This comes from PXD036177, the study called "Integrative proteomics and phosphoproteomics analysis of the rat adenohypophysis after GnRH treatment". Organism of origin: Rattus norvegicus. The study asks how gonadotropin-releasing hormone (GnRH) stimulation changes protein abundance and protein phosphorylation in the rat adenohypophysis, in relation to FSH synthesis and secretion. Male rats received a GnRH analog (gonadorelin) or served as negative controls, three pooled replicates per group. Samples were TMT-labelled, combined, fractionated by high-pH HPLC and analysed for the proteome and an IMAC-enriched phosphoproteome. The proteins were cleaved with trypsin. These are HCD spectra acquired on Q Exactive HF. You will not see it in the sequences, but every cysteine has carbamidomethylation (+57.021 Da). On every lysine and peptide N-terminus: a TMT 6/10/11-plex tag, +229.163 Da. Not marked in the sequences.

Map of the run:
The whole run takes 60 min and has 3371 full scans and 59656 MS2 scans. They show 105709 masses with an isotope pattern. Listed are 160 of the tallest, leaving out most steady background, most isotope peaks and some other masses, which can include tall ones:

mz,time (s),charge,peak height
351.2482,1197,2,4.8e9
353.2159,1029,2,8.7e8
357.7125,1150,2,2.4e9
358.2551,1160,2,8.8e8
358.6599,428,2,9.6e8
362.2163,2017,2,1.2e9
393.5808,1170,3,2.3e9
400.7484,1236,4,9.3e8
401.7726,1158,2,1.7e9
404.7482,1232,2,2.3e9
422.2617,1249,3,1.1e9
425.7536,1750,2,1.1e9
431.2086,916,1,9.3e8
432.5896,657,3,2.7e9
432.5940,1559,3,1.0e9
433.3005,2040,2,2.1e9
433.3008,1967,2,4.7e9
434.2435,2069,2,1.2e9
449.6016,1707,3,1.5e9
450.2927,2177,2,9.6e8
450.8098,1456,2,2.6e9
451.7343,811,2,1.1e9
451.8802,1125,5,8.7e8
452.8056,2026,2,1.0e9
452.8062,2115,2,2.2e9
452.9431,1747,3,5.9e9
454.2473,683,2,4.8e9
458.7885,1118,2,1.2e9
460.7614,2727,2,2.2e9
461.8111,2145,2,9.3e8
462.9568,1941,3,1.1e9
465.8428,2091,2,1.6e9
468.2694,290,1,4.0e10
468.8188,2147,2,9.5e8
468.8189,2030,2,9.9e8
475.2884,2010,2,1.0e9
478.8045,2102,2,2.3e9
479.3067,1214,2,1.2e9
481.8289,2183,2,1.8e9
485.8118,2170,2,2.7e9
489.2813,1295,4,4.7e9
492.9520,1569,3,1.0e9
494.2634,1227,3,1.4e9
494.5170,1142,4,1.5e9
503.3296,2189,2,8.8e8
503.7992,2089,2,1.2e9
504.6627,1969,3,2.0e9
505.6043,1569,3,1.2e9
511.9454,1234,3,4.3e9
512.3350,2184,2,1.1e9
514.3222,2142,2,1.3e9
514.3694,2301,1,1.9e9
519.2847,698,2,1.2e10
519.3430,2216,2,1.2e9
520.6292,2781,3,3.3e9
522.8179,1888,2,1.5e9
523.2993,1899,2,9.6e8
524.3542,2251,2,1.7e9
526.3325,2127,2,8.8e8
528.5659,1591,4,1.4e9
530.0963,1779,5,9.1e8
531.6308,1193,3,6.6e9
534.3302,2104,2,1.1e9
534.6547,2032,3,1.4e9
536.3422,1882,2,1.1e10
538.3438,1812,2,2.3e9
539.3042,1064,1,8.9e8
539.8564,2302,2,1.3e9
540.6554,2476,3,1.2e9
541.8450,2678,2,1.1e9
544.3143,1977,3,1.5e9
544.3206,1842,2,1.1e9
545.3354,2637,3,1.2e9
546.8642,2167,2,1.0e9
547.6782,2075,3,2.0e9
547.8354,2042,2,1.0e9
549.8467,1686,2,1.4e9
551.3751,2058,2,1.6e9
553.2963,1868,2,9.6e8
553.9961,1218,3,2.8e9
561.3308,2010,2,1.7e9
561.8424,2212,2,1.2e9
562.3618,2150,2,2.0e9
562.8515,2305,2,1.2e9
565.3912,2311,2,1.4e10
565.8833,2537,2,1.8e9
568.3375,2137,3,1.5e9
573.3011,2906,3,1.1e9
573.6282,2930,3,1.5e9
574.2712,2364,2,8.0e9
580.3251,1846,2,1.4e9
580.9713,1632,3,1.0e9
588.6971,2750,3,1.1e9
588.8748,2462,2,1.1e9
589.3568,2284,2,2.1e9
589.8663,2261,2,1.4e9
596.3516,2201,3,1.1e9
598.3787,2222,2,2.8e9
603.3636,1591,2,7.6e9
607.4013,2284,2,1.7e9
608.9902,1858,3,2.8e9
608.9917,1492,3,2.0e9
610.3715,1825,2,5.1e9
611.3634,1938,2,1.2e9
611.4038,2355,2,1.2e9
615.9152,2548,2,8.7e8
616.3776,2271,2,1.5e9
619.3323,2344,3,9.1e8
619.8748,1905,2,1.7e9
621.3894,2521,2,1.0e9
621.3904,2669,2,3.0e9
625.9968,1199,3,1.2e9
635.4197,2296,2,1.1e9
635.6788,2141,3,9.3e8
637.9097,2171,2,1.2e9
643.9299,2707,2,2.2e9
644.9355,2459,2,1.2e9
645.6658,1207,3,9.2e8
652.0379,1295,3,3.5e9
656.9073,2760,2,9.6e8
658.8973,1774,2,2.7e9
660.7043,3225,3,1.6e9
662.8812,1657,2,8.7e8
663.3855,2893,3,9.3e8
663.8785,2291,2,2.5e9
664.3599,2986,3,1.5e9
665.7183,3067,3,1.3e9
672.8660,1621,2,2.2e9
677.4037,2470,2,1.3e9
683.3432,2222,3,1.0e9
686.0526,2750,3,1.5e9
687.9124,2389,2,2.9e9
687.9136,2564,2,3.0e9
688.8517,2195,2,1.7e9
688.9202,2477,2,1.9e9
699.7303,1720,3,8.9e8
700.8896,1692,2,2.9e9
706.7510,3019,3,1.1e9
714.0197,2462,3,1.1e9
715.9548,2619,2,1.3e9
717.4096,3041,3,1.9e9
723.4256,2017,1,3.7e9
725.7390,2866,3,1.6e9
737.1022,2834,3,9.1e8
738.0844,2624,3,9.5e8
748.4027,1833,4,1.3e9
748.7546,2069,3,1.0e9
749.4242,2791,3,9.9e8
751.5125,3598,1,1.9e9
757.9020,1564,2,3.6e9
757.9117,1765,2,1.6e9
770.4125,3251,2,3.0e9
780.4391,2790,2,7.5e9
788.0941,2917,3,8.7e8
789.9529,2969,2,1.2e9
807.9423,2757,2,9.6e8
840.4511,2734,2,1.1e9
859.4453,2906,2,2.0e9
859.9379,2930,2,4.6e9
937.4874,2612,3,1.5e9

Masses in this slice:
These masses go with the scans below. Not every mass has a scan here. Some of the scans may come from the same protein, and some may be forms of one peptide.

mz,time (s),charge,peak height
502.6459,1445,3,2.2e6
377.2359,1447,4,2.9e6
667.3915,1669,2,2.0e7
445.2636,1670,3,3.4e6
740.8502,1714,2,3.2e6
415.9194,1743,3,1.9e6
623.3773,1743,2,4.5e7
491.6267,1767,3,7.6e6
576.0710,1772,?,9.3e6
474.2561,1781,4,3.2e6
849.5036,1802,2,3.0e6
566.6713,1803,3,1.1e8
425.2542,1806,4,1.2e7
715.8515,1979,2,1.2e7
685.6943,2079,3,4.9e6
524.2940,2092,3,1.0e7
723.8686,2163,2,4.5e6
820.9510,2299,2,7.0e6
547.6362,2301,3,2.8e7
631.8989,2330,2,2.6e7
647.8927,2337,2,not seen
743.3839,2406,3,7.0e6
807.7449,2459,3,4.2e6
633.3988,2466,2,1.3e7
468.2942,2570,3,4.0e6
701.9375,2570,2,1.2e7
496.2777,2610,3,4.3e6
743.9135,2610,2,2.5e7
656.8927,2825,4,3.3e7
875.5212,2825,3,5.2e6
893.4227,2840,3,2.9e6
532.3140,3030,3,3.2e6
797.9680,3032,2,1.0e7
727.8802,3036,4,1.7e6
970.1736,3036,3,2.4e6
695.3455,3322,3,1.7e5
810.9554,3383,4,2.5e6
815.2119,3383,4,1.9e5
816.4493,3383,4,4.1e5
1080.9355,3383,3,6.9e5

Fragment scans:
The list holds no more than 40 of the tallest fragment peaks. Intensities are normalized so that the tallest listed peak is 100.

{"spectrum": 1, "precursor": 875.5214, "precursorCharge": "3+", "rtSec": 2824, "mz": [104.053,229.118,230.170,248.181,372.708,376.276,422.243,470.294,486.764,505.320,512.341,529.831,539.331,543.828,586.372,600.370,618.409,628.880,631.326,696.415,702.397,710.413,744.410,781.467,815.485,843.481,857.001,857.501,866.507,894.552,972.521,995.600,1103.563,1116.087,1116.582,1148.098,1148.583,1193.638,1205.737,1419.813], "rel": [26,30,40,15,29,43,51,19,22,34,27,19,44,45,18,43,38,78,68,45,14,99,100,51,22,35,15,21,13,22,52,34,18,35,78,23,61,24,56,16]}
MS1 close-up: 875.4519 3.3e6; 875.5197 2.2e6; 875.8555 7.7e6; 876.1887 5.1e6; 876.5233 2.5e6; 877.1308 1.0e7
Ion assignments: 230.170 (tag ion); 376.276 (y1); 470.294 (b4^2+); 505.320 (y2); 543.828 (b5^2+); 600.370 (b6^2+); 618.409 (y3); 628.880 (b7^2+); 710.413 (b8^2+); 781.467 (y4); 815.485 (b10^2+); 857.001 (b11-H2O^2+); 857.501 (b11-H2O^2+ isotope); 894.552 (y5); 995.600 (y6); 1205.737 (y8); 1419.813 (b8)
Ranking: {"KHSQFIGYPITLYLEK": "99%"}
Likely co-fragmented peptide: SGDAAIVEMVPGKPM[+15.9949]CVESFSQYPPLGR, charge 4, m/z 874.95; its peaks: 539.331 (y5); 631.326 (b5); 702.397 (y6); 744.410 (b6); 843.481 (b7); 972.521 (b8); 1103.563 (b9)

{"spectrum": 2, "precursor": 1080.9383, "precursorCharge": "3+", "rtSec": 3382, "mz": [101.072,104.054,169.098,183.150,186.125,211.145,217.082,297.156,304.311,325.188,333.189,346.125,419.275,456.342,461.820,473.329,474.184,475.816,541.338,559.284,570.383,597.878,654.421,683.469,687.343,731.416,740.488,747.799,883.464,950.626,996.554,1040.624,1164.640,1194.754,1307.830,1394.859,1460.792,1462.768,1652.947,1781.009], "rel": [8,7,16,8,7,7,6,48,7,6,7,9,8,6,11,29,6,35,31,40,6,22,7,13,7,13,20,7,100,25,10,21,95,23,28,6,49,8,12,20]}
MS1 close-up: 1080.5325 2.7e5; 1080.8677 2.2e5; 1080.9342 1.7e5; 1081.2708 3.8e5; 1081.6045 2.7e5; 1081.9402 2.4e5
Ion assignments: 101.072 (Imm-Q); 104.054 (Imm-M); 169.098 (internal PA); 183.150 (internal PI-CO); 211.145 (internal PI); 217.082 (internal SE); 297.156 (internal QPA); 325.188 (internal PVQ); 333.189 (y3); 346.125 (internal SEE); 456.342 (b2); 474.184 (internal SEEQ); 559.284 (y5); 570.383 (b3); 683.469 (b4); 687.343 (y6); 740.488 (b5); 883.464 (y8); 950.626 (b7); 996.554 (y9); 1164.640 (y11); 1194.754 (b9); 1307.830 (b10); 1394.859 (b11); 1460.792 (y14); 1652.947 (b13); 1781.009 (b14)
Ranking: {"IINLGPIMLISEEQPAQPALPVQPEGTR": "99%"}

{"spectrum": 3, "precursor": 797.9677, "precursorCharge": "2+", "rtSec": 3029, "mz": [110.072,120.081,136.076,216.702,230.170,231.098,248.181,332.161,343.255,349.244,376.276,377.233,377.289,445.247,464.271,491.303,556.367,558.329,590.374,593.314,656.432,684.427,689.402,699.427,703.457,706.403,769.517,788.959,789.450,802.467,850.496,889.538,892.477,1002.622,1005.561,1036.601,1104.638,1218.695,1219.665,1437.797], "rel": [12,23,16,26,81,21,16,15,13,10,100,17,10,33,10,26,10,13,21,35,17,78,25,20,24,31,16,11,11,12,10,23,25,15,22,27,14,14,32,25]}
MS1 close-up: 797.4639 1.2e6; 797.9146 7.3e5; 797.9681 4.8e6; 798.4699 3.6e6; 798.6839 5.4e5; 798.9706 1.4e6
Ion assignments: 120.081 (Imm-F); 230.170 (tag ion); 349.244 (a1); 376.276 (y1); 464.271 (b2); 491.303 (y2); 590.374 (y3); 593.314 (b3); 703.457 (y4); 706.403 (b4); 788.959 (precursor-H2O^2+); 789.450 (precursor-NH3^2+); 889.538 (y5); 892.477 (b5); 1002.622 (y6); 1005.561 (b6); 1104.638 (b7); 1218.695 (y8); 1219.665 (b8)
Ranking: {"FSELWLVDK": "99%"}

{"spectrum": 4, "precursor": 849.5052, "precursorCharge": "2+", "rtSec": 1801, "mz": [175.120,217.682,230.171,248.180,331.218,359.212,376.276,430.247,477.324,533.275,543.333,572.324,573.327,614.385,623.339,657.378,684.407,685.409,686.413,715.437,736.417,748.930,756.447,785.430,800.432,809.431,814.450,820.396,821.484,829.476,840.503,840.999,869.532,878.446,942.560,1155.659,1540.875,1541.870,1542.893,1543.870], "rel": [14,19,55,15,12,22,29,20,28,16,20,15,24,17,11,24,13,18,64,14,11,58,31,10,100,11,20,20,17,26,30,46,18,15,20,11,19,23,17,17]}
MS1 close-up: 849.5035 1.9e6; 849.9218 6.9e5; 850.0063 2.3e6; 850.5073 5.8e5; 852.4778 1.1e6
Ion assignments: 230.171 (tag ion); 331.218 (a1); 359.212 (b1); 376.276 (y1); 430.247 (b2); 477.324 (y2); 543.333 (b3); 614.385 (y3); 657.378 (b4); 715.437 (y4); 756.447 (b5); 829.476 (y5); 840.503 (precursor-H2O^2+); 840.999 (precursor-H2O^2+ isotope); 869.532 (b6); 942.560 (y6)
Ranking: {"EALNVINTHTK": "99%"}

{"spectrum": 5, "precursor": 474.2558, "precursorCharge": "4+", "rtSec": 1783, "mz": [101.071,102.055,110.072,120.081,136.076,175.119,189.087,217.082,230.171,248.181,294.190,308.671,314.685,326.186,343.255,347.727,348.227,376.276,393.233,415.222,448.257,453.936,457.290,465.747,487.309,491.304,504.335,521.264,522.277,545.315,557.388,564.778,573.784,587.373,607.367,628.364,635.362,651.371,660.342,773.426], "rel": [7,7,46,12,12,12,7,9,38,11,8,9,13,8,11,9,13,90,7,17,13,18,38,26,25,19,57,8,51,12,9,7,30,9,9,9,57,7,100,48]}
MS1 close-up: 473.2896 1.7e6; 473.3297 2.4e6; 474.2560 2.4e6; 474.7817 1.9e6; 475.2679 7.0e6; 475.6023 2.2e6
Ion assignments: 102.055 (Imm-E); 110.072 (Imm-H); 136.076 (Imm-Y); 189.087 (internal SE-CO); 217.082 (internal SE); 230.171 (tag ion); 314.685 (y3^2+); 376.276 (y1); 393.233 (b1); 415.222 (y6^2+); 465.747 (y7^2+); 491.304 (y2); 521.264 (y8-H2O^2+); 522.277 (b2); 564.778 (y9-H2O^2+); 573.784 (y9^2+); 607.367 (a3); 628.364 (y3); 635.362 (b3)
Ranking: {"YELISETGGSHDK": "99%"}

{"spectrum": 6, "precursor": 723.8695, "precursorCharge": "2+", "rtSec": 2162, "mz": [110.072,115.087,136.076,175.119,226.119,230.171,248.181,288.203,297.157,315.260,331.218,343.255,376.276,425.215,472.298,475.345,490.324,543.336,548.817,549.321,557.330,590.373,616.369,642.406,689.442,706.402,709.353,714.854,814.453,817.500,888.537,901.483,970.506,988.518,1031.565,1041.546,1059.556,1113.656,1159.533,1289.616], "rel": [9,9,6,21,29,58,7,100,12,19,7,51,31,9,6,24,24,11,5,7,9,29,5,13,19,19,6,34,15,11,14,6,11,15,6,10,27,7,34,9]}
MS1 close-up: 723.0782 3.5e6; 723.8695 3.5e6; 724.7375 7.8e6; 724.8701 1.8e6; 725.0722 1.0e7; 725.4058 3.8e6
Ion assignments: 136.076 (Imm-Y); 175.119 (y1); 230.171 (tag ion); 288.203 (y2); 331.218 (b1); 549.321 (b3); 709.353 (b4); 714.854 (precursor-H2O^2+); 1159.533 (b8)
Ranking: {"TFACYTADIR": "99%"}
Likely co-fragmented peptide: IEAVGDSSAPQAQVDVK, charge 3, m/z 724.74; its peaks: 376.276 (y1); 472.298 (b2); 475.345 (y2); 543.336 (b3); 590.373 (y3); 642.406 (b4); 689.442 (y4); 814.453 (b6); 817.500 (y5); 888.537 (y6); 901.483 (b7); 988.518 (b8); 1059.556 (b9)

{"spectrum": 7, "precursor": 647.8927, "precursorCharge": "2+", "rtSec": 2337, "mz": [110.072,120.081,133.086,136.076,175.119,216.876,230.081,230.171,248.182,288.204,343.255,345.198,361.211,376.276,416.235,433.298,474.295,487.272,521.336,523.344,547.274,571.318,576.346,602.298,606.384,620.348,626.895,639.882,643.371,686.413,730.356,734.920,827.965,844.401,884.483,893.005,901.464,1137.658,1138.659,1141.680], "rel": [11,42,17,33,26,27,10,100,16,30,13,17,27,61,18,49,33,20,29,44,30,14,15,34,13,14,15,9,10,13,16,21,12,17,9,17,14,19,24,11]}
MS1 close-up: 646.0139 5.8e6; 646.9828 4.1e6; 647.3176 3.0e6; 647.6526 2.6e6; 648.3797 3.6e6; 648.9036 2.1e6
Ion assignments: 136.076 (Imm-Y); 230.171 (tag ion); 345.198 (b1); 376.276 (y1); 416.235 (b2); 643.371 (b4)
Ranking: {"DALNYLK": "90%"}

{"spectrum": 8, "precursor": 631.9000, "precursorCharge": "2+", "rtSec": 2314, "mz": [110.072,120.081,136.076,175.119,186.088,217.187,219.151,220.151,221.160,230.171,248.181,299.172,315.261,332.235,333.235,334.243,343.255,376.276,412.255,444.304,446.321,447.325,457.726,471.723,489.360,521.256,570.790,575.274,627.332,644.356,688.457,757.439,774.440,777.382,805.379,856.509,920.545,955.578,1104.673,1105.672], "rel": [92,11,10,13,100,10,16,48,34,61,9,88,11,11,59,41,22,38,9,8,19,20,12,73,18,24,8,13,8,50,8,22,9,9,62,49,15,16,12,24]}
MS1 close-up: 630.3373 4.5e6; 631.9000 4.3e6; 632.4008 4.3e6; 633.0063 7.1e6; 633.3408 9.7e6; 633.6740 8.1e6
Ion assignments: 230.171 (tag ion); 315.261 (a1); 343.255 (b1); 376.276 (y1); 444.304 (b2); 489.360 (y2); 688.457 (y4); 774.440 (b5); 920.545 (y6)
Ranking: {"LTMAQLK": "90%"}

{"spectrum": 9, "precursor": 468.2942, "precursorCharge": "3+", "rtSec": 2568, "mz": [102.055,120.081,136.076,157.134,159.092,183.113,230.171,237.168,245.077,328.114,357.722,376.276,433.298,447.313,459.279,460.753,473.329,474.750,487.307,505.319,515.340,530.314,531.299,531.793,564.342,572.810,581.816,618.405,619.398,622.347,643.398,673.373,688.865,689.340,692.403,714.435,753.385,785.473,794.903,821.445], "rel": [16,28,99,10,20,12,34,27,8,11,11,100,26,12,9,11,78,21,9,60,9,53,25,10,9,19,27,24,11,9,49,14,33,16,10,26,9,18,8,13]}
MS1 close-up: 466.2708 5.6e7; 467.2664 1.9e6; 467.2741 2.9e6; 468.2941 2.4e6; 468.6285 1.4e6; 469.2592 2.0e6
Ion assignments: 102.055 (Imm-E); 230.171 (tag ion); 376.276 (y1); 459.279 (b3); 487.307 (y2-H2O); 505.319 (y2); 530.314 (b4); 618.405 (y3); 643.398 (b5); 714.435 (b6); 785.473 (b7)
Ranking: {"ASAALAALEK": "99%"}

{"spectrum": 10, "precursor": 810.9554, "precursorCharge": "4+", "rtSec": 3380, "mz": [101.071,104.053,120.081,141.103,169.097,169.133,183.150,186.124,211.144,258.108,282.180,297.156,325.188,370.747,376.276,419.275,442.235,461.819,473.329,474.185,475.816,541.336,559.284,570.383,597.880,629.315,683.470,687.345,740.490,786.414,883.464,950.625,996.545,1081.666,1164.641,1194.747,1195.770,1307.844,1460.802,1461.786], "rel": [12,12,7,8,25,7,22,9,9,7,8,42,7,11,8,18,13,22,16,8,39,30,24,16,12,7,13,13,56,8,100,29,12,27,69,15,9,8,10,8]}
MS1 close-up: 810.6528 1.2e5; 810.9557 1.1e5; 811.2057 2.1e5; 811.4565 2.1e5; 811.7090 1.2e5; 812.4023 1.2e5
The same neutral mass as scan 2, in a different charge state and at about the same time. The peaks in common include scan 2's b9, b10, y5, y6, y8, y9, y11 and y14.
Ion assignments: 101.071 (Imm-Q); 104.053 (Imm-M); 141.103 (internal PA-CO); 169.097 (internal PA); 183.150 (internal PI-CO); 211.144 (internal PI); 258.108 (internal EQ); 282.180 (internal PAL); 297.156 (internal QPA); 325.188 (internal PVQ); 442.235 (y8^2+); 474.185 (internal SEEQ); 559.284 (y5); 570.383 (b3); 683.470 (b4); 687.345 (y6); 740.490 (b5); 786.414 (y7); 883.464 (y8); 950.625 (b7); 996.545 (y9); 1081.666 (b8); 1164.641 (y11); 1194.747 (b9); 1307.844 (b10); 1460.802 (y14)
Ranking: {"IINLGPIMLISEEQPAQPALPVQPEGTR": "99%"}

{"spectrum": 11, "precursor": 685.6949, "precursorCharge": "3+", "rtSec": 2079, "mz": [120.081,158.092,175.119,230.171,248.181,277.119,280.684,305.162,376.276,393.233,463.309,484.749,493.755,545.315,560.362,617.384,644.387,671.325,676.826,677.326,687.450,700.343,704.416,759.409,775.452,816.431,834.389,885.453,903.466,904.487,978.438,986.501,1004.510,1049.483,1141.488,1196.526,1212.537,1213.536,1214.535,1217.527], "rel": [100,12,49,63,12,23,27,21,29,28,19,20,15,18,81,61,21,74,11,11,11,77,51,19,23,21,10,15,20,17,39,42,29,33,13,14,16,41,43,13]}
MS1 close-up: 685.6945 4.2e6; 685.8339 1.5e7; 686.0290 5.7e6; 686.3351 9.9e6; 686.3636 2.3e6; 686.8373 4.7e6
Ion assignments: 120.081 (Imm-F); 230.171 (tag ion); 277.119 (internal FE); 280.684 (y3^2+); 376.276 (y1); 463.309 (y2); 545.315 (b3); 560.362 (y3); 617.384 (y4); 644.387 (b4); 704.416 (y5); 759.409 (b5); 775.452 (y6); 816.431 (b6); 885.453 (b7-H2O); 903.466 (b7); 904.487 (y7); 986.501 (b8-H2O); 1004.510 (b8)
Ranking: {"SVEVDGSTFEASGPSK": "99%"}

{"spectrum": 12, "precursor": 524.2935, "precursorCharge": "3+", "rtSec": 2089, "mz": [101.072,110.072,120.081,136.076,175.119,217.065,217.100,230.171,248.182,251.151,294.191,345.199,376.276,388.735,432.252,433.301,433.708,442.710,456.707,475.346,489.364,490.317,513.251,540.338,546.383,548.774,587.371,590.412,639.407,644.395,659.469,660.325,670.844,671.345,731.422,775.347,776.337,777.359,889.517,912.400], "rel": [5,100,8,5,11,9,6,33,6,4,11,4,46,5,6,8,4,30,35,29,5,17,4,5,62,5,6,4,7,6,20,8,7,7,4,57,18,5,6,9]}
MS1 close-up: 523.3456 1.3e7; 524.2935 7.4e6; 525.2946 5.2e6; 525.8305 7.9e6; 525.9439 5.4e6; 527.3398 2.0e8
Ion assignments: 110.072 (Imm-H); 230.171 (tag ion); 251.151 (internal HL); 345.199 (b1); 376.276 (y1); 456.707 (b5^2+); 475.346 (y2); 513.251 (b6^2+); 546.383 (y3); 548.774 (b7^2+); 659.469 (y4); 660.325 (b3); 775.347 (b4); 912.400 (b5)
Ranking: {"DWEDHLAVK": "99%"}

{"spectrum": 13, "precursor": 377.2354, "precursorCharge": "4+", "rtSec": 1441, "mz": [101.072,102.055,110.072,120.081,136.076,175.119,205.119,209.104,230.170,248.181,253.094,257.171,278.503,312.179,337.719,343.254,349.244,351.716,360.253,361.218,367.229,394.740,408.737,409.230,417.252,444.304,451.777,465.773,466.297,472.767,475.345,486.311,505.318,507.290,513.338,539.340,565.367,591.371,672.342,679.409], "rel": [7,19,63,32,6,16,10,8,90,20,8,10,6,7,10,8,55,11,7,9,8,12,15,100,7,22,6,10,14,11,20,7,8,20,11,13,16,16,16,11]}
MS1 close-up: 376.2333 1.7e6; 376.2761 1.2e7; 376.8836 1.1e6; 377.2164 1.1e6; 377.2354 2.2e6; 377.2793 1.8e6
Ion assignments: 110.072 (Imm-H); 230.170 (tag ion); 351.716 (b4^2+); 409.230 (b5^2+); 465.773 (b6^2+); 466.297 (b2); 475.345 (y2); 507.290 (b7-H2O^2+); 565.367 (b3)
Ranking: {"VHVHDLTVK": "98%"}

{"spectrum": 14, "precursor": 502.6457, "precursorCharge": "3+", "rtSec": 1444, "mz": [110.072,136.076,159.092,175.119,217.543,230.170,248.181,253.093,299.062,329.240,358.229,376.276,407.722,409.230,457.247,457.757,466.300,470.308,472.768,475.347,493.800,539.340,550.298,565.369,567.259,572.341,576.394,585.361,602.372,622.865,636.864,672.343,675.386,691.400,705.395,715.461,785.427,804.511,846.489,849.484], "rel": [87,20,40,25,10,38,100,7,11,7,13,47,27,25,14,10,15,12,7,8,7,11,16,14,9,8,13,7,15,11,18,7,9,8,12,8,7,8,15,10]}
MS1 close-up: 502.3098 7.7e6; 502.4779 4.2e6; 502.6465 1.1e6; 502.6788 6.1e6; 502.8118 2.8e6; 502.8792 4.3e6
The same neutral mass as scan 13, at another charge and at about the same time. Shared peaks include that scan's b2, b3, b5^2+ and y2.
Ion assignments: 110.072 (Imm-H); 230.170 (tag ion); 329.240 (b1); 376.276 (y1); 409.230 (b5^2+); 466.300 (b2); 475.347 (y2); 565.369 (b3); 576.394 (y3); 804.511 (y5)
Ranking: {"VHVHDLTVK": "99%"}

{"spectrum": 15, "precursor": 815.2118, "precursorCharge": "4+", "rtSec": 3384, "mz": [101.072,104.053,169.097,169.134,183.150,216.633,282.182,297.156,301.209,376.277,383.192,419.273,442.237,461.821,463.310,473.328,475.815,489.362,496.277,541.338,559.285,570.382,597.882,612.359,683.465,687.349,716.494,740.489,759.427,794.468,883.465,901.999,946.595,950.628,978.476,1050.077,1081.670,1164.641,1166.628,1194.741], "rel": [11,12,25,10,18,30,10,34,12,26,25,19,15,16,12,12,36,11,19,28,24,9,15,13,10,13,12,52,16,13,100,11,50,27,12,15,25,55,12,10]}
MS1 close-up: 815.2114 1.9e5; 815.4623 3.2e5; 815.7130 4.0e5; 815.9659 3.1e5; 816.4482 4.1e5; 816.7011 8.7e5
Ion assignments: 101.072 (Imm-Q); 104.053 (Imm-M); 169.097 (internal PA); 282.182 (internal PAL); 297.156 (internal AQP); 442.237 (y8^2+); 559.285 (y5); 570.382 (b3); 683.465 (b4); 687.349 (y6); 740.489 (b5); 883.465 (y8); 950.628 (b7); 1081.670 (b8); 1164.641 (y11); 1194.741 (b9)
Ranking: {"IINLGPIMLISEEQP[+15.9949]AQPALPVQPEGTR isolated at M+1": "90%"}

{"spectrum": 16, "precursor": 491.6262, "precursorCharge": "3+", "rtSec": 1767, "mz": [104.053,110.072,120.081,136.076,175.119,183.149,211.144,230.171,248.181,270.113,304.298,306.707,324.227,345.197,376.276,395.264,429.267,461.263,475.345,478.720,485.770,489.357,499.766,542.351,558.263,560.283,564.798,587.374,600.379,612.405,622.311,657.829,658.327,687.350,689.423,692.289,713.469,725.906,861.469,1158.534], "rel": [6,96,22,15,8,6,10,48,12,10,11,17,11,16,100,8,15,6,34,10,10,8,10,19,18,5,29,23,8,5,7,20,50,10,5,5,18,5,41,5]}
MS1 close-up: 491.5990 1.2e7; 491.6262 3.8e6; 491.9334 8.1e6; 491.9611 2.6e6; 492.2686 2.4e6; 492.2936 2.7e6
Ion assignments: 110.072 (Imm-H); 120.081 (Imm-F); 230.171 (tag ion); 306.707 (y3^2+); 376.276 (y1); 429.267 (b2); 475.345 (y2); 499.766 (b7^2+); 542.351 (b3); 612.405 (y3); 689.423 (b4); 861.469 (b6)
Ranking: {"QALFGDHVK": "99%"}

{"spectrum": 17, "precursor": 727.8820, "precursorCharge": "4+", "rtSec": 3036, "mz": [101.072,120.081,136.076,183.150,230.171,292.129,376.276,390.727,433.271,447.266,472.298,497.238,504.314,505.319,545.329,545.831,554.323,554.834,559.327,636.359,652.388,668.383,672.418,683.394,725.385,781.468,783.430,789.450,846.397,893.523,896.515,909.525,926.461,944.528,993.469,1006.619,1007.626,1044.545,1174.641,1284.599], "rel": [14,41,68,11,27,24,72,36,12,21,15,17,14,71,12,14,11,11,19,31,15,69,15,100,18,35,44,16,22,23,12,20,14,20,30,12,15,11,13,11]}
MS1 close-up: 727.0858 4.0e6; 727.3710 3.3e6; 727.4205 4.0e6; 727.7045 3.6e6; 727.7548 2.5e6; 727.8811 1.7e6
Ion assignments: 101.072 (Imm-Q); 120.081 (Imm-F); 230.171 (tag ion); 376.276 (y1); 559.327 (b3); 652.388 (y3); 672.418 (b4); 725.385 (y10^2+); 789.450 (y4); 926.461 (y14^2+); 944.528 (b7)
Ranking: {"ISELGSQLSDEAVEDGLFHEFK": "85%"}
Likely co-fragmented peptide: ELPNPLLTYQLYEK, charge 3, m/z 727.09; its peaks: 472.298 (b2); 505.319 (y2); 668.383 (y3); 683.394 (b4); 781.468 (y4); 909.525 (y5); 1006.619 (b7)

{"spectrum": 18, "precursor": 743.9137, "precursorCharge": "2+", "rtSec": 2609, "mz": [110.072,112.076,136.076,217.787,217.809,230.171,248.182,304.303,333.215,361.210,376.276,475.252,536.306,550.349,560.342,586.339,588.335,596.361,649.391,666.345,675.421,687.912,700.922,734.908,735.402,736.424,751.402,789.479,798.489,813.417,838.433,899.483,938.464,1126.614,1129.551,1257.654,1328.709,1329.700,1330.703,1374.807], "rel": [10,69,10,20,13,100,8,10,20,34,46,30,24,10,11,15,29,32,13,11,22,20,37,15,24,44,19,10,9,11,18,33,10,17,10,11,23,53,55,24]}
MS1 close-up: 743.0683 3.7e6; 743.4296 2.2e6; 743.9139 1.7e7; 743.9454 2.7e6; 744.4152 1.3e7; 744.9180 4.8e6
Ion assignments: 136.076 (Imm-Y); 230.171 (tag ion); 333.215 (a1); 361.210 (b1); 376.276 (y1); 475.252 (b2); 536.306 (y2); 560.342 (a3); 588.335 (b3); 649.391 (y3); 734.908 (precursor-H2O^2+); 735.402 (precursor-NH3^2+); 736.424 (y4); 751.402 (b4); 838.433 (b5); 899.483 (y5); 1126.614 (y7)
Ranking: {"MNLYSLCK": "99%"}

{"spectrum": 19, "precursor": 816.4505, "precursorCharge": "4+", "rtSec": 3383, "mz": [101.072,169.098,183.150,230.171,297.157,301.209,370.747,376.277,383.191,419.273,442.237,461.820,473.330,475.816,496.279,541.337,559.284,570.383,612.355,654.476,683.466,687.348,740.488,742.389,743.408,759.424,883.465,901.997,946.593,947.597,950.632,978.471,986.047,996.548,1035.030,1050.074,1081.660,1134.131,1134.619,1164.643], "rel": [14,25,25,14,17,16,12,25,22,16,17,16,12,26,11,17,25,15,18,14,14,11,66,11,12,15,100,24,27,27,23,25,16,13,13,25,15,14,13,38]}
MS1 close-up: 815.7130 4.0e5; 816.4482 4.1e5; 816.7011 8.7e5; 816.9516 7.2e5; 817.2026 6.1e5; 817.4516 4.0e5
Ion assignments: 101.072 (Imm-Q); 169.098 (internal PA); 230.171 (tag ion); 297.157 (internal QPA); 442.237 (y8^2+); 559.284 (y5); 570.383 (b3); 683.466 (b4); 687.348 (y6); 740.488 (b5); 883.465 (y8); 950.632 (b7); 978.471 (y18^2+); 996.548 (y9); 1035.030 (y19^2+); 1081.660 (b8); 1164.643 (y11)
Ranking: {"IINLGPIMLISEEQPAQPALPVQPEGTR + a sodium ion in place of a proton (+21.982 Da) (site open)": "40%"}

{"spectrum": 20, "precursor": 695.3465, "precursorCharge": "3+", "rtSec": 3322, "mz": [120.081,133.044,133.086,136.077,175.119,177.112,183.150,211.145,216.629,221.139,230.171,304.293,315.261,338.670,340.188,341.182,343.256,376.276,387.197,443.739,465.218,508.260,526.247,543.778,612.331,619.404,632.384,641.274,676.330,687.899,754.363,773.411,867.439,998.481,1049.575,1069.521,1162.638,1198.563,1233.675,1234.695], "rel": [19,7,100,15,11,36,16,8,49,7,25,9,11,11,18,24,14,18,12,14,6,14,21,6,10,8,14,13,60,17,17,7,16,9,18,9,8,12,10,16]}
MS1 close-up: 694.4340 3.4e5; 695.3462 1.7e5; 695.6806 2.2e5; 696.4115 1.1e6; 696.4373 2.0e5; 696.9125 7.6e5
Ion assignments: 136.077 (Imm-Y); 175.119 (y1); 230.171 (tag ion); 340.188 (internal PLE); 526.247 (y4); 612.331 (b4-CH4SO); 641.274 (y5); 676.330 (b4); 754.363 (y6); 867.439 (y7); 998.481 (y8); 1069.521 (y9); 1198.563 (y10)
Ranking: {"M[+15.9949]NANPLEAMLLDMGYR": "99%"}

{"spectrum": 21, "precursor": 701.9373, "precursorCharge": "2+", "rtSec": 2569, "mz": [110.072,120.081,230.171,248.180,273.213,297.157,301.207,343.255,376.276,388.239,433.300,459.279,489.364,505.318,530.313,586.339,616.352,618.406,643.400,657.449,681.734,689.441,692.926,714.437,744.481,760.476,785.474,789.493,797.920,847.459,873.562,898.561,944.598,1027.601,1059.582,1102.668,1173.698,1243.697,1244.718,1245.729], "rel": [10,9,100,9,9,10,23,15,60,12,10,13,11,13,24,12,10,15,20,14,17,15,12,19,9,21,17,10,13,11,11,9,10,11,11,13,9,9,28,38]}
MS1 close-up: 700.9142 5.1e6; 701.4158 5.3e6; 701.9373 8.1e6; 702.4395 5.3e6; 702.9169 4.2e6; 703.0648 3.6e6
The same neutral mass as scan 9, at another charge and at about the same time. Shared peaks include scan 9's b3, b4, b5, b6, b7, y1, y2 and y3.
Ion assignments: 230.171 (tag ion); 273.213 (a1); 301.207 (b1); 376.276 (y1); 388.239 (b2); 459.279 (b3); 505.318 (y2); 530.313 (b4); 618.406 (y3); 643.400 (b5); 689.441 (y4); 692.926 (precursor-H2O^2+); 714.437 (b6); 760.476 (y5); 785.474 (b7); 873.562 (y6); 898.561 (b8); 944.598 (y7); 1027.601 (b9); 1102.668 (y9)
Ranking: {"ASAALAALEK": "99%"}

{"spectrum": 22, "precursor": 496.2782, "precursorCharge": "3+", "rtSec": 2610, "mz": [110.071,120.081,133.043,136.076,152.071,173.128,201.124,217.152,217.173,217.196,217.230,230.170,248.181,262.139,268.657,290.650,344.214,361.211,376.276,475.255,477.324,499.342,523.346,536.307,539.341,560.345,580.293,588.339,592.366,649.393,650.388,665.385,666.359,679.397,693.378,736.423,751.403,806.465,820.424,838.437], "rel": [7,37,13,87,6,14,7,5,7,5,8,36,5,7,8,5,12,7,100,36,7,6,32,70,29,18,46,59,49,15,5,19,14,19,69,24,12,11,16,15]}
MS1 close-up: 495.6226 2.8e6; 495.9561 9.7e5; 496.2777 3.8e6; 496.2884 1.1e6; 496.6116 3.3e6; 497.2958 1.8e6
The same neutral mass as scan 18, at another charge and at about the same time. Shared peaks include that scan's b2, b3, b4, b5, y1, y2, y3 and y4.
Ion assignments: 133.043 (Imm-C(cam)); 136.076 (Imm-Y); 173.128 (internal SL-CO); 201.124 (internal SL); 230.170 (tag ion); 268.657 (y2^2+); 361.211 (b1); 376.276 (y1); 475.255 (b2); 536.307 (y2); 560.345 (a3); 588.339 (b3); 649.393 (y3); 736.423 (y4); 751.403 (b4); 820.424 (b5-H2O); 838.437 (b5)
Ranking: {"MNLYSLCK": "99%"}

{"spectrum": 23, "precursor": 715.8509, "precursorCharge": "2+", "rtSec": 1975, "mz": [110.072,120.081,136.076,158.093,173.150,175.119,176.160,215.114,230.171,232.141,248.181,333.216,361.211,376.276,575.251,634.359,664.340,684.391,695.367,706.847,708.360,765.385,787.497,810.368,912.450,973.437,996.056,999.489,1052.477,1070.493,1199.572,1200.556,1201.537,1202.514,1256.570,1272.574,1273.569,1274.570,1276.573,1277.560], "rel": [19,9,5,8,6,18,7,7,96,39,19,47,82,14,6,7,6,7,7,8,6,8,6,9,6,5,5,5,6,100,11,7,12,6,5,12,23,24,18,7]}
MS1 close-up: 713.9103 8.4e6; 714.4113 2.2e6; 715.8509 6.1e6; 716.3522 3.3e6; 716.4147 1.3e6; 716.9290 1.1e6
Ion assignments: 120.081 (Imm-F); 136.076 (Imm-Y); 158.093 (y1-NH3); 175.119 (y1); 215.114 (y2-NH3); 230.171 (tag ion); 232.141 (y2); 333.216 (a1); 361.211 (b1); 706.847 (precursor-H2O^2+); 708.360 (b4); 765.385 (b5); 810.368 (y8); 912.450 (b6); 973.437 (y9); 999.489 (b7); 1052.477 (y10-H2O); 1070.493 (y10); 1199.572 (b9)
Ranking: {"MPYSGFSAEGR": "99%"}

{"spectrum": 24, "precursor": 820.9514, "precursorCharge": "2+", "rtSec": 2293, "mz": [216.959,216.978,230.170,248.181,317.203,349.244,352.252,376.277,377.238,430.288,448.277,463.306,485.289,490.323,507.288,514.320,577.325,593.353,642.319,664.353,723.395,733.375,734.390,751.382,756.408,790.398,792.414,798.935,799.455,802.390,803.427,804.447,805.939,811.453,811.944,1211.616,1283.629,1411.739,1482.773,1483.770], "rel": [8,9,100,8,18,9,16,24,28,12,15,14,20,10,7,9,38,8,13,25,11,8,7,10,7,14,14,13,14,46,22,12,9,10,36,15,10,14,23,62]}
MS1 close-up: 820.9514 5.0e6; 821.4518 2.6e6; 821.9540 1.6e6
Ion assignments: 230.170 (tag ion); 317.203 (b1); 376.277 (y1); 430.288 (b2); 463.306 (y2); 593.353 (b3); 756.408 (b4); 811.944 (precursor-H2O^2+); 1211.616 (y8)
Ranking: {"SIYYITGESK, carrying a sodium ion in place of a proton (+21.982 Da) at an undetermined site": "90%"}

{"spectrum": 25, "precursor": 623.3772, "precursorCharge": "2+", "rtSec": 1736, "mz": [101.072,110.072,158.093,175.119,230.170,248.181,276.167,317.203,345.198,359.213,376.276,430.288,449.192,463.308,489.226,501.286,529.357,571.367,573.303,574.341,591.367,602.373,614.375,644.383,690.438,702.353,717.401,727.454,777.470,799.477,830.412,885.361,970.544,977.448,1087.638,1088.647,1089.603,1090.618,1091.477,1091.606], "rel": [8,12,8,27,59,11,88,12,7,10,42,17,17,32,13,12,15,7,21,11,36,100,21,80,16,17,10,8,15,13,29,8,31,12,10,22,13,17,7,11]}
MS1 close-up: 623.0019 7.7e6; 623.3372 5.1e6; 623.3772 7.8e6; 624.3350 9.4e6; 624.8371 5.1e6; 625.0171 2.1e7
Ion assignments: 230.170 (tag ion); 317.203 (b1); 376.276 (y1); 430.288 (b2); 529.357 (b3); 602.373 (y3); 614.375 (precursor-H2O^2+); 644.383 (b4); 717.401 (y4)
Ranking: {"SLVDPEK": "95%"}

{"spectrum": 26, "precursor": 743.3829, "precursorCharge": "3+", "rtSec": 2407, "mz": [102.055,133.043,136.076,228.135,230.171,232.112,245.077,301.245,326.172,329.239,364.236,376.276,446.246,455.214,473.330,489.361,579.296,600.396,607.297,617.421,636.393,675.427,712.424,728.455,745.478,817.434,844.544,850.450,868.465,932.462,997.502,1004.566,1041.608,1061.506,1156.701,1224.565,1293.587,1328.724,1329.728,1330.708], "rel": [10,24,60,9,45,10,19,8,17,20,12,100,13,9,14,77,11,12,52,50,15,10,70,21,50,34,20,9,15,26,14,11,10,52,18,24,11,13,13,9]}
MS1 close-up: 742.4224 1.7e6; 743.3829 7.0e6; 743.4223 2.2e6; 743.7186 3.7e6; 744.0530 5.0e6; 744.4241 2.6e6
Ion assignments: 102.055 (Imm-E); 133.043 (Imm-C(cam)); 136.076 (Imm-Y); 228.135 (internal VQ); 230.171 (tag ion); 245.077 (internal DE); 326.172 (internal PID); 376.276 (y1); 455.214 (internal EPID); 489.361 (y2); 579.296 (a3); 600.396 (y3-NH3); 607.297 (b3); 617.421 (y3); 728.455 (y4-NH3); 745.478 (y4); 817.434 (b5); 844.544 (y5); 868.465 (b6-CH4SO); 932.462 (b6); 997.502 (b7-CH4SO); 1061.506 (b7); 1224.565 (b8)
Ranking: {"M[+15.9949]TEPIDEYCVQQLK": "99%"}

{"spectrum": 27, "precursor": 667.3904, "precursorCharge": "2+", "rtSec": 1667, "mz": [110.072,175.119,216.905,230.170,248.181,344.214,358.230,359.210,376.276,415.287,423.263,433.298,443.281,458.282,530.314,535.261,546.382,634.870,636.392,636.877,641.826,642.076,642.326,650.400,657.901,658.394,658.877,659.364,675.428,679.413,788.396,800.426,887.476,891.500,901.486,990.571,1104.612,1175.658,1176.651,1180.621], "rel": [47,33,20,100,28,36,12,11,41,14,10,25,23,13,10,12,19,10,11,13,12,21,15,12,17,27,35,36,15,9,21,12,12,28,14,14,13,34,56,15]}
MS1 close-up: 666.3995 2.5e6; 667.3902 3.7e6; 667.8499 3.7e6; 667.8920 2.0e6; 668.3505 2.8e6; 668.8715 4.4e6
Ion assignments: 230.170 (tag ion); 344.214 (b1); 376.276 (y1); 415.287 (a2); 433.298 (y2); 443.281 (b2); 530.314 (b3); 546.382 (y3); 642.326 (b4-NH3); 658.877 (precursor-NH3^2+); 675.428 (y4); 788.396 (b5); 891.500 (y6); 901.486 (b6); 990.571 (y7)
Ranking: {"NVSEELGK": "99%"}

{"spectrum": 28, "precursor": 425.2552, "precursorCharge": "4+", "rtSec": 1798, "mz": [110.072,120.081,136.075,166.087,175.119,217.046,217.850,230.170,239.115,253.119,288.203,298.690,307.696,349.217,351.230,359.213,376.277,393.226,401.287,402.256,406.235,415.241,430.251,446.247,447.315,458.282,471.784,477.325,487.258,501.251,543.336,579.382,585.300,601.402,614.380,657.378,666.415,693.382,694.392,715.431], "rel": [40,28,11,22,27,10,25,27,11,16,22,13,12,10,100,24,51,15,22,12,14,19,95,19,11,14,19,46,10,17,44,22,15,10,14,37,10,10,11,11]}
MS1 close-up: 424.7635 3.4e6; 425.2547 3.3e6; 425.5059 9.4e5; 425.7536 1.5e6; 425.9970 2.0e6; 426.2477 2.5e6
The same neutral mass as scan 4, at another charge and at about the same time. The peaks in common include scan 4's b1, b2, b3, b4, y1, y2, y3 and y4.
Ion assignments: 110.072 (Imm-H); 230.170 (tag ion); 239.115 (internal TH); 298.690 (y3-H2O^2+); 307.696 (y3^2+); 349.217 (y4-H2O^2+); 359.213 (b1); 376.277 (y1); 402.256 (a2); 406.235 (y5-H2O^2+); 415.241 (y5^2+); 430.251 (b2); 471.784 (y6^2+); 477.325 (y2); 543.336 (b3); 614.380 (y3); 657.378 (b4); 715.431 (y4)
Ranking: {"EALNVINTHTK": "99%"}

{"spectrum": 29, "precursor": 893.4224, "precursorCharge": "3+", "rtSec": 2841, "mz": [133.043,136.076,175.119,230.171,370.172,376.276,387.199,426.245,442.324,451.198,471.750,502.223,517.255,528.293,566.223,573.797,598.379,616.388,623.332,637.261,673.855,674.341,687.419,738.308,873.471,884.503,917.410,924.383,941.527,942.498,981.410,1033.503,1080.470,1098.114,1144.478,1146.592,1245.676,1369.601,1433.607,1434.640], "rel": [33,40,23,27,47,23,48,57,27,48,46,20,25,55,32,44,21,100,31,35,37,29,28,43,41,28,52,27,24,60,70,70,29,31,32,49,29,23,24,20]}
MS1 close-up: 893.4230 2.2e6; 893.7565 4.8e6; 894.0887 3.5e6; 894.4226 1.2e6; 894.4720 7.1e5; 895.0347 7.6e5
Ion assignments: 133.043 (Imm-C(cam)); 136.076 (Imm-Y); 175.119 (y1); 230.171 (tag ion); 387.199 (y3-CH4SO); 442.324 (b2); 451.198 (y3); 502.223 (y4-CH4SO); 566.223 (y4); 598.379 (b4-H2O); 616.388 (b4); 637.261 (y5); 738.308 (y6); 873.471 (b6); 917.410 (y8-CH4SO); 924.383 (y7); 981.410 (y8); 1033.503 (b7); 1080.470 (y9-CH4SO); 1144.478 (y9); 1146.592 (b8); 1369.601 (y12-CH4SO); 1433.607 (y12)
Ranking: {"LVSSPCCIVTSTYGWTAN[+0.9840]M[+15.9949]ER": "99%"}

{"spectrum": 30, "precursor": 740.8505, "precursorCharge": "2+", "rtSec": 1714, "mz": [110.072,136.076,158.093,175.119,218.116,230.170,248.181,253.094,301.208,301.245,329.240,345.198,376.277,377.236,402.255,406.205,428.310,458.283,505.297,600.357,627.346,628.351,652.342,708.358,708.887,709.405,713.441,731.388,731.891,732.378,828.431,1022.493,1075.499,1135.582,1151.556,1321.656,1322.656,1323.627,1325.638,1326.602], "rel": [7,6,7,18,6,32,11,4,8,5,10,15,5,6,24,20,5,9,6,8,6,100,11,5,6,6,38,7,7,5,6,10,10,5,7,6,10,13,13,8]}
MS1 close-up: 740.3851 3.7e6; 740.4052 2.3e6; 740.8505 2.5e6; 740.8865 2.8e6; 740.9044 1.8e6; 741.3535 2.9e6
Ion assignments: 136.076 (Imm-Y); 158.093 (y1-NH3); 175.119 (y1); 230.170 (tag ion); 377.236 (b1); 406.205 (y4); 505.297 (b2); 1075.499 (b6)
Ranking: {"FQYYEDSSGR": "90%"}

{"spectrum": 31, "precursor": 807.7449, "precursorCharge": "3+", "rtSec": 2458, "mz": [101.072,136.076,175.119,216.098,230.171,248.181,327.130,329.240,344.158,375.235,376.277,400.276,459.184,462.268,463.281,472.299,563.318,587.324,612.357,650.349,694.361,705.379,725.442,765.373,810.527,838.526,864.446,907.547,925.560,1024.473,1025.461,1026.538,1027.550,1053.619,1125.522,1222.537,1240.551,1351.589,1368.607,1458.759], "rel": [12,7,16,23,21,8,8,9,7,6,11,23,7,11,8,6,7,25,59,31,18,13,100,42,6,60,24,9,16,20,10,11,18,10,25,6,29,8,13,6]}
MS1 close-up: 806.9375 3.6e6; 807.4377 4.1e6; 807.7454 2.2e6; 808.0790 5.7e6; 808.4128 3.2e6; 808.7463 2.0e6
Ion assignments: 101.072 (Imm-Q); 175.119 (y1); 216.098 (internal SQ); 230.171 (tag ion); 329.240 (b1); 344.158 (internal SQQ); 375.235 (y3); 400.276 (b2); 459.184 (internal SQQD); 462.268 (y4); 563.318 (y5); 612.357 (b4); 650.349 (y6); 725.442 (b5); 765.373 (y7); 810.527 (a6); 838.526 (b6); 864.446 (y8); 907.547 (b7-H2O); 925.560 (b7); 1024.473 (y9); 1053.619 (b8); 1125.522 (y10); 1222.537 (y11-H2O); 1240.551 (y11); 1351.589 (y12-NH3); 1368.607 (y12)
Ranking: {"VAPDLISQQDTCVDSTSSLR": "99%"}

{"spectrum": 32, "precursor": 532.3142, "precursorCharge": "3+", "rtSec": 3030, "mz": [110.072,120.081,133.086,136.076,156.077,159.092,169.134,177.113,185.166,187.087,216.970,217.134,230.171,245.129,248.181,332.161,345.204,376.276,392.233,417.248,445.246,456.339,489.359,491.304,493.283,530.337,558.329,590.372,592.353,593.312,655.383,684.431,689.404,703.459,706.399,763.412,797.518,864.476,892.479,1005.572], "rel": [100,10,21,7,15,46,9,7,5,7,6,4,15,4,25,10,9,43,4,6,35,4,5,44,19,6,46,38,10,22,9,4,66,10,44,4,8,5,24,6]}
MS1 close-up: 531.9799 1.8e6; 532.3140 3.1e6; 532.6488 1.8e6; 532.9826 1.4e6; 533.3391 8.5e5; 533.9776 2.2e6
The same neutral mass as scan 3, at another charge and at about the same time. Recurring here: that scan's b3, b4, b5, b6, y1, y2, y3 and y4.
Ion assignments: 120.081 (Imm-F); 159.092 (Imm-W); 230.171 (tag ion); 376.276 (y1); 491.304 (y2); 590.372 (y3); 593.312 (b3); 703.459 (y4); 706.399 (b4); 892.479 (b5); 1005.572 (b6)
Ranking: {"FSELWLVDK": "99%"}

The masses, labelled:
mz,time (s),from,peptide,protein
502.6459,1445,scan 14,VHVHDLTVK,Wdtc1
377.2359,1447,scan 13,VHVHDLTVK,Wdtc1
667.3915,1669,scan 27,NVSEELGK,Rig1
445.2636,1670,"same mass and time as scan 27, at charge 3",NVSEELGK,Rig1
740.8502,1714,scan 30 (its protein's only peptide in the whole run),FQYYEDSSGR,Itgb3 (rests on one peptide)
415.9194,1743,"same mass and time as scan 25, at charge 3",SLVDPEK,Srp72
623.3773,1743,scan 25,SLVDPEK,Srp72
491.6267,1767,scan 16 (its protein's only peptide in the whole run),QALFGDHVK,Abhd2 (rests on one peptide)
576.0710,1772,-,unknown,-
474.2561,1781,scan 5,YELISETGGSHDK,Ilf3 (or a close relative)
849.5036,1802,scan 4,EALNVINTHTK,Srp72
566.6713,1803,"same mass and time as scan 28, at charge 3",EALNVINTHTK,Srp72
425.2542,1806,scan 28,EALNVINTHTK,Srp72
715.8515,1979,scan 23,MPYSGFSAEGR,Abraxas2
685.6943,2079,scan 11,SVEVDGSTFEASGPSK,Ilf3
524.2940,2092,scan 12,DWEDHLAVK,Hsp90ab1
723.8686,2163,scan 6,TFACYTADIR,Rig1
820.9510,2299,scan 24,"SIYYITGESK and a sodium ion in place of a proton (+21.982 Da), position not fixed by the fragments",Hsp90ab1
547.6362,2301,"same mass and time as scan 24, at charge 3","SIYYITGESK and a sodium ion in place of a proton (+21.982 Da), position not fixed by the fragments",Hsp90ab1
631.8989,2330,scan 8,LTMAQLK,Srp72
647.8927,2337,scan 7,DALNYLK,Rig1
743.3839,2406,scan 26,M[+15.9949]TEPIDEYCVQQLK,Hsp90ab1
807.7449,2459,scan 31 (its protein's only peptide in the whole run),VAPDLISQQDTCVDSTSSLR,Caap1 (rests on one peptide)
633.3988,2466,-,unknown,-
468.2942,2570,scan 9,ASAALAALEK,a variant or close relative of Ilf3
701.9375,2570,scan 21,ASAALAALEK,a variant or close relative of Ilf3
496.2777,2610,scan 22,MNLYSLCK,Nek7
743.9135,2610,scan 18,MNLYSLCK,Nek7
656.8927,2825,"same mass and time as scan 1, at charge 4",KHSQFIGYPITLYLEK,Hsp90ab1
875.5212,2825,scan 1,KHSQFIGYPITLYLEK,Hsp90ab1
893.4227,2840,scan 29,LVSSPCCIVTSTYGWTAN[+0.9840]M[+15.9949]ER,Hsp90ab1
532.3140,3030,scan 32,FSELWLVDK,Rig1
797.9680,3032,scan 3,FSELWLVDK,Rig1
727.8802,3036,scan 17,ISELGSQLSDEAVEDGLFHEFK,Rbm15
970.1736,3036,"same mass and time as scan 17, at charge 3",ISELGSQLSDEAVEDGLFHEFK,Rbm15
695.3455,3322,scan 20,M[+15.9949]NANPLEAMLLDMGYR,Wdtc1
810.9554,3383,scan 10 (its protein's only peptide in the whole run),IINLGPIMLISEEQPAQPALPVQPEGTR,Pip4p2 (rests on one peptide)
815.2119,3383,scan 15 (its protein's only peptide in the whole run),IINLGPIMLISEEQP[+15.9949]AQPALPVQPEGTR isolated at M+1,Pip4p2 (rests on one peptide)
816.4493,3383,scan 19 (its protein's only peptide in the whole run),"IINLGPIMLISEEQPAQPALPVQPEGTR and a sodium ion in place of a proton (+21.982 Da), position not fixed by the fragments (only a guess)","Pip4p2, if the peptide is right (rests on one peptide)"
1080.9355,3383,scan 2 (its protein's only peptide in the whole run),IINLGPIMLISEEQPAQPALPVQPEGTR,Pip4p2 (rests on one peptide)

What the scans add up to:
- Scans 1, 12, 24, 26 and 29: 5 peptides of Heat shock protein HSP 90-beta (Hsp90ab1, P34058). These scans cover residues 204-219, 311-319, 482-491, 513-526 and 584-604 of its 724 residues.
- Scans 3, 6, 7, 27 and 32: 4 peptides of RNA helicase (Rig1, A0A8I6GKW7). These scans cover residues 182-190, 489-496, 563-569 and 816-825 of its 926 residues.
- Scans 4, 8, 25 and 28: 3 peptides of Signal recognition particle subunit SRP72 (Srp72, A0A8I5ZUX3). These scans cover residues 63-73, 408-414 and 523-529 of its 702 residues.
- Scans 5, 9, 11 and 21: 3 peptides of Interleukin enhancer-binding factor 3 (Ilf3, Q9JIL3) or of its close relatives.
- Scans 13, 14 and 20: 2 peptides of WD and tetratricopeptide repeats protein 1 (Wdtc1, A6ISW4). These scans cover residues 116-124 and 634-649 of its 676 residues.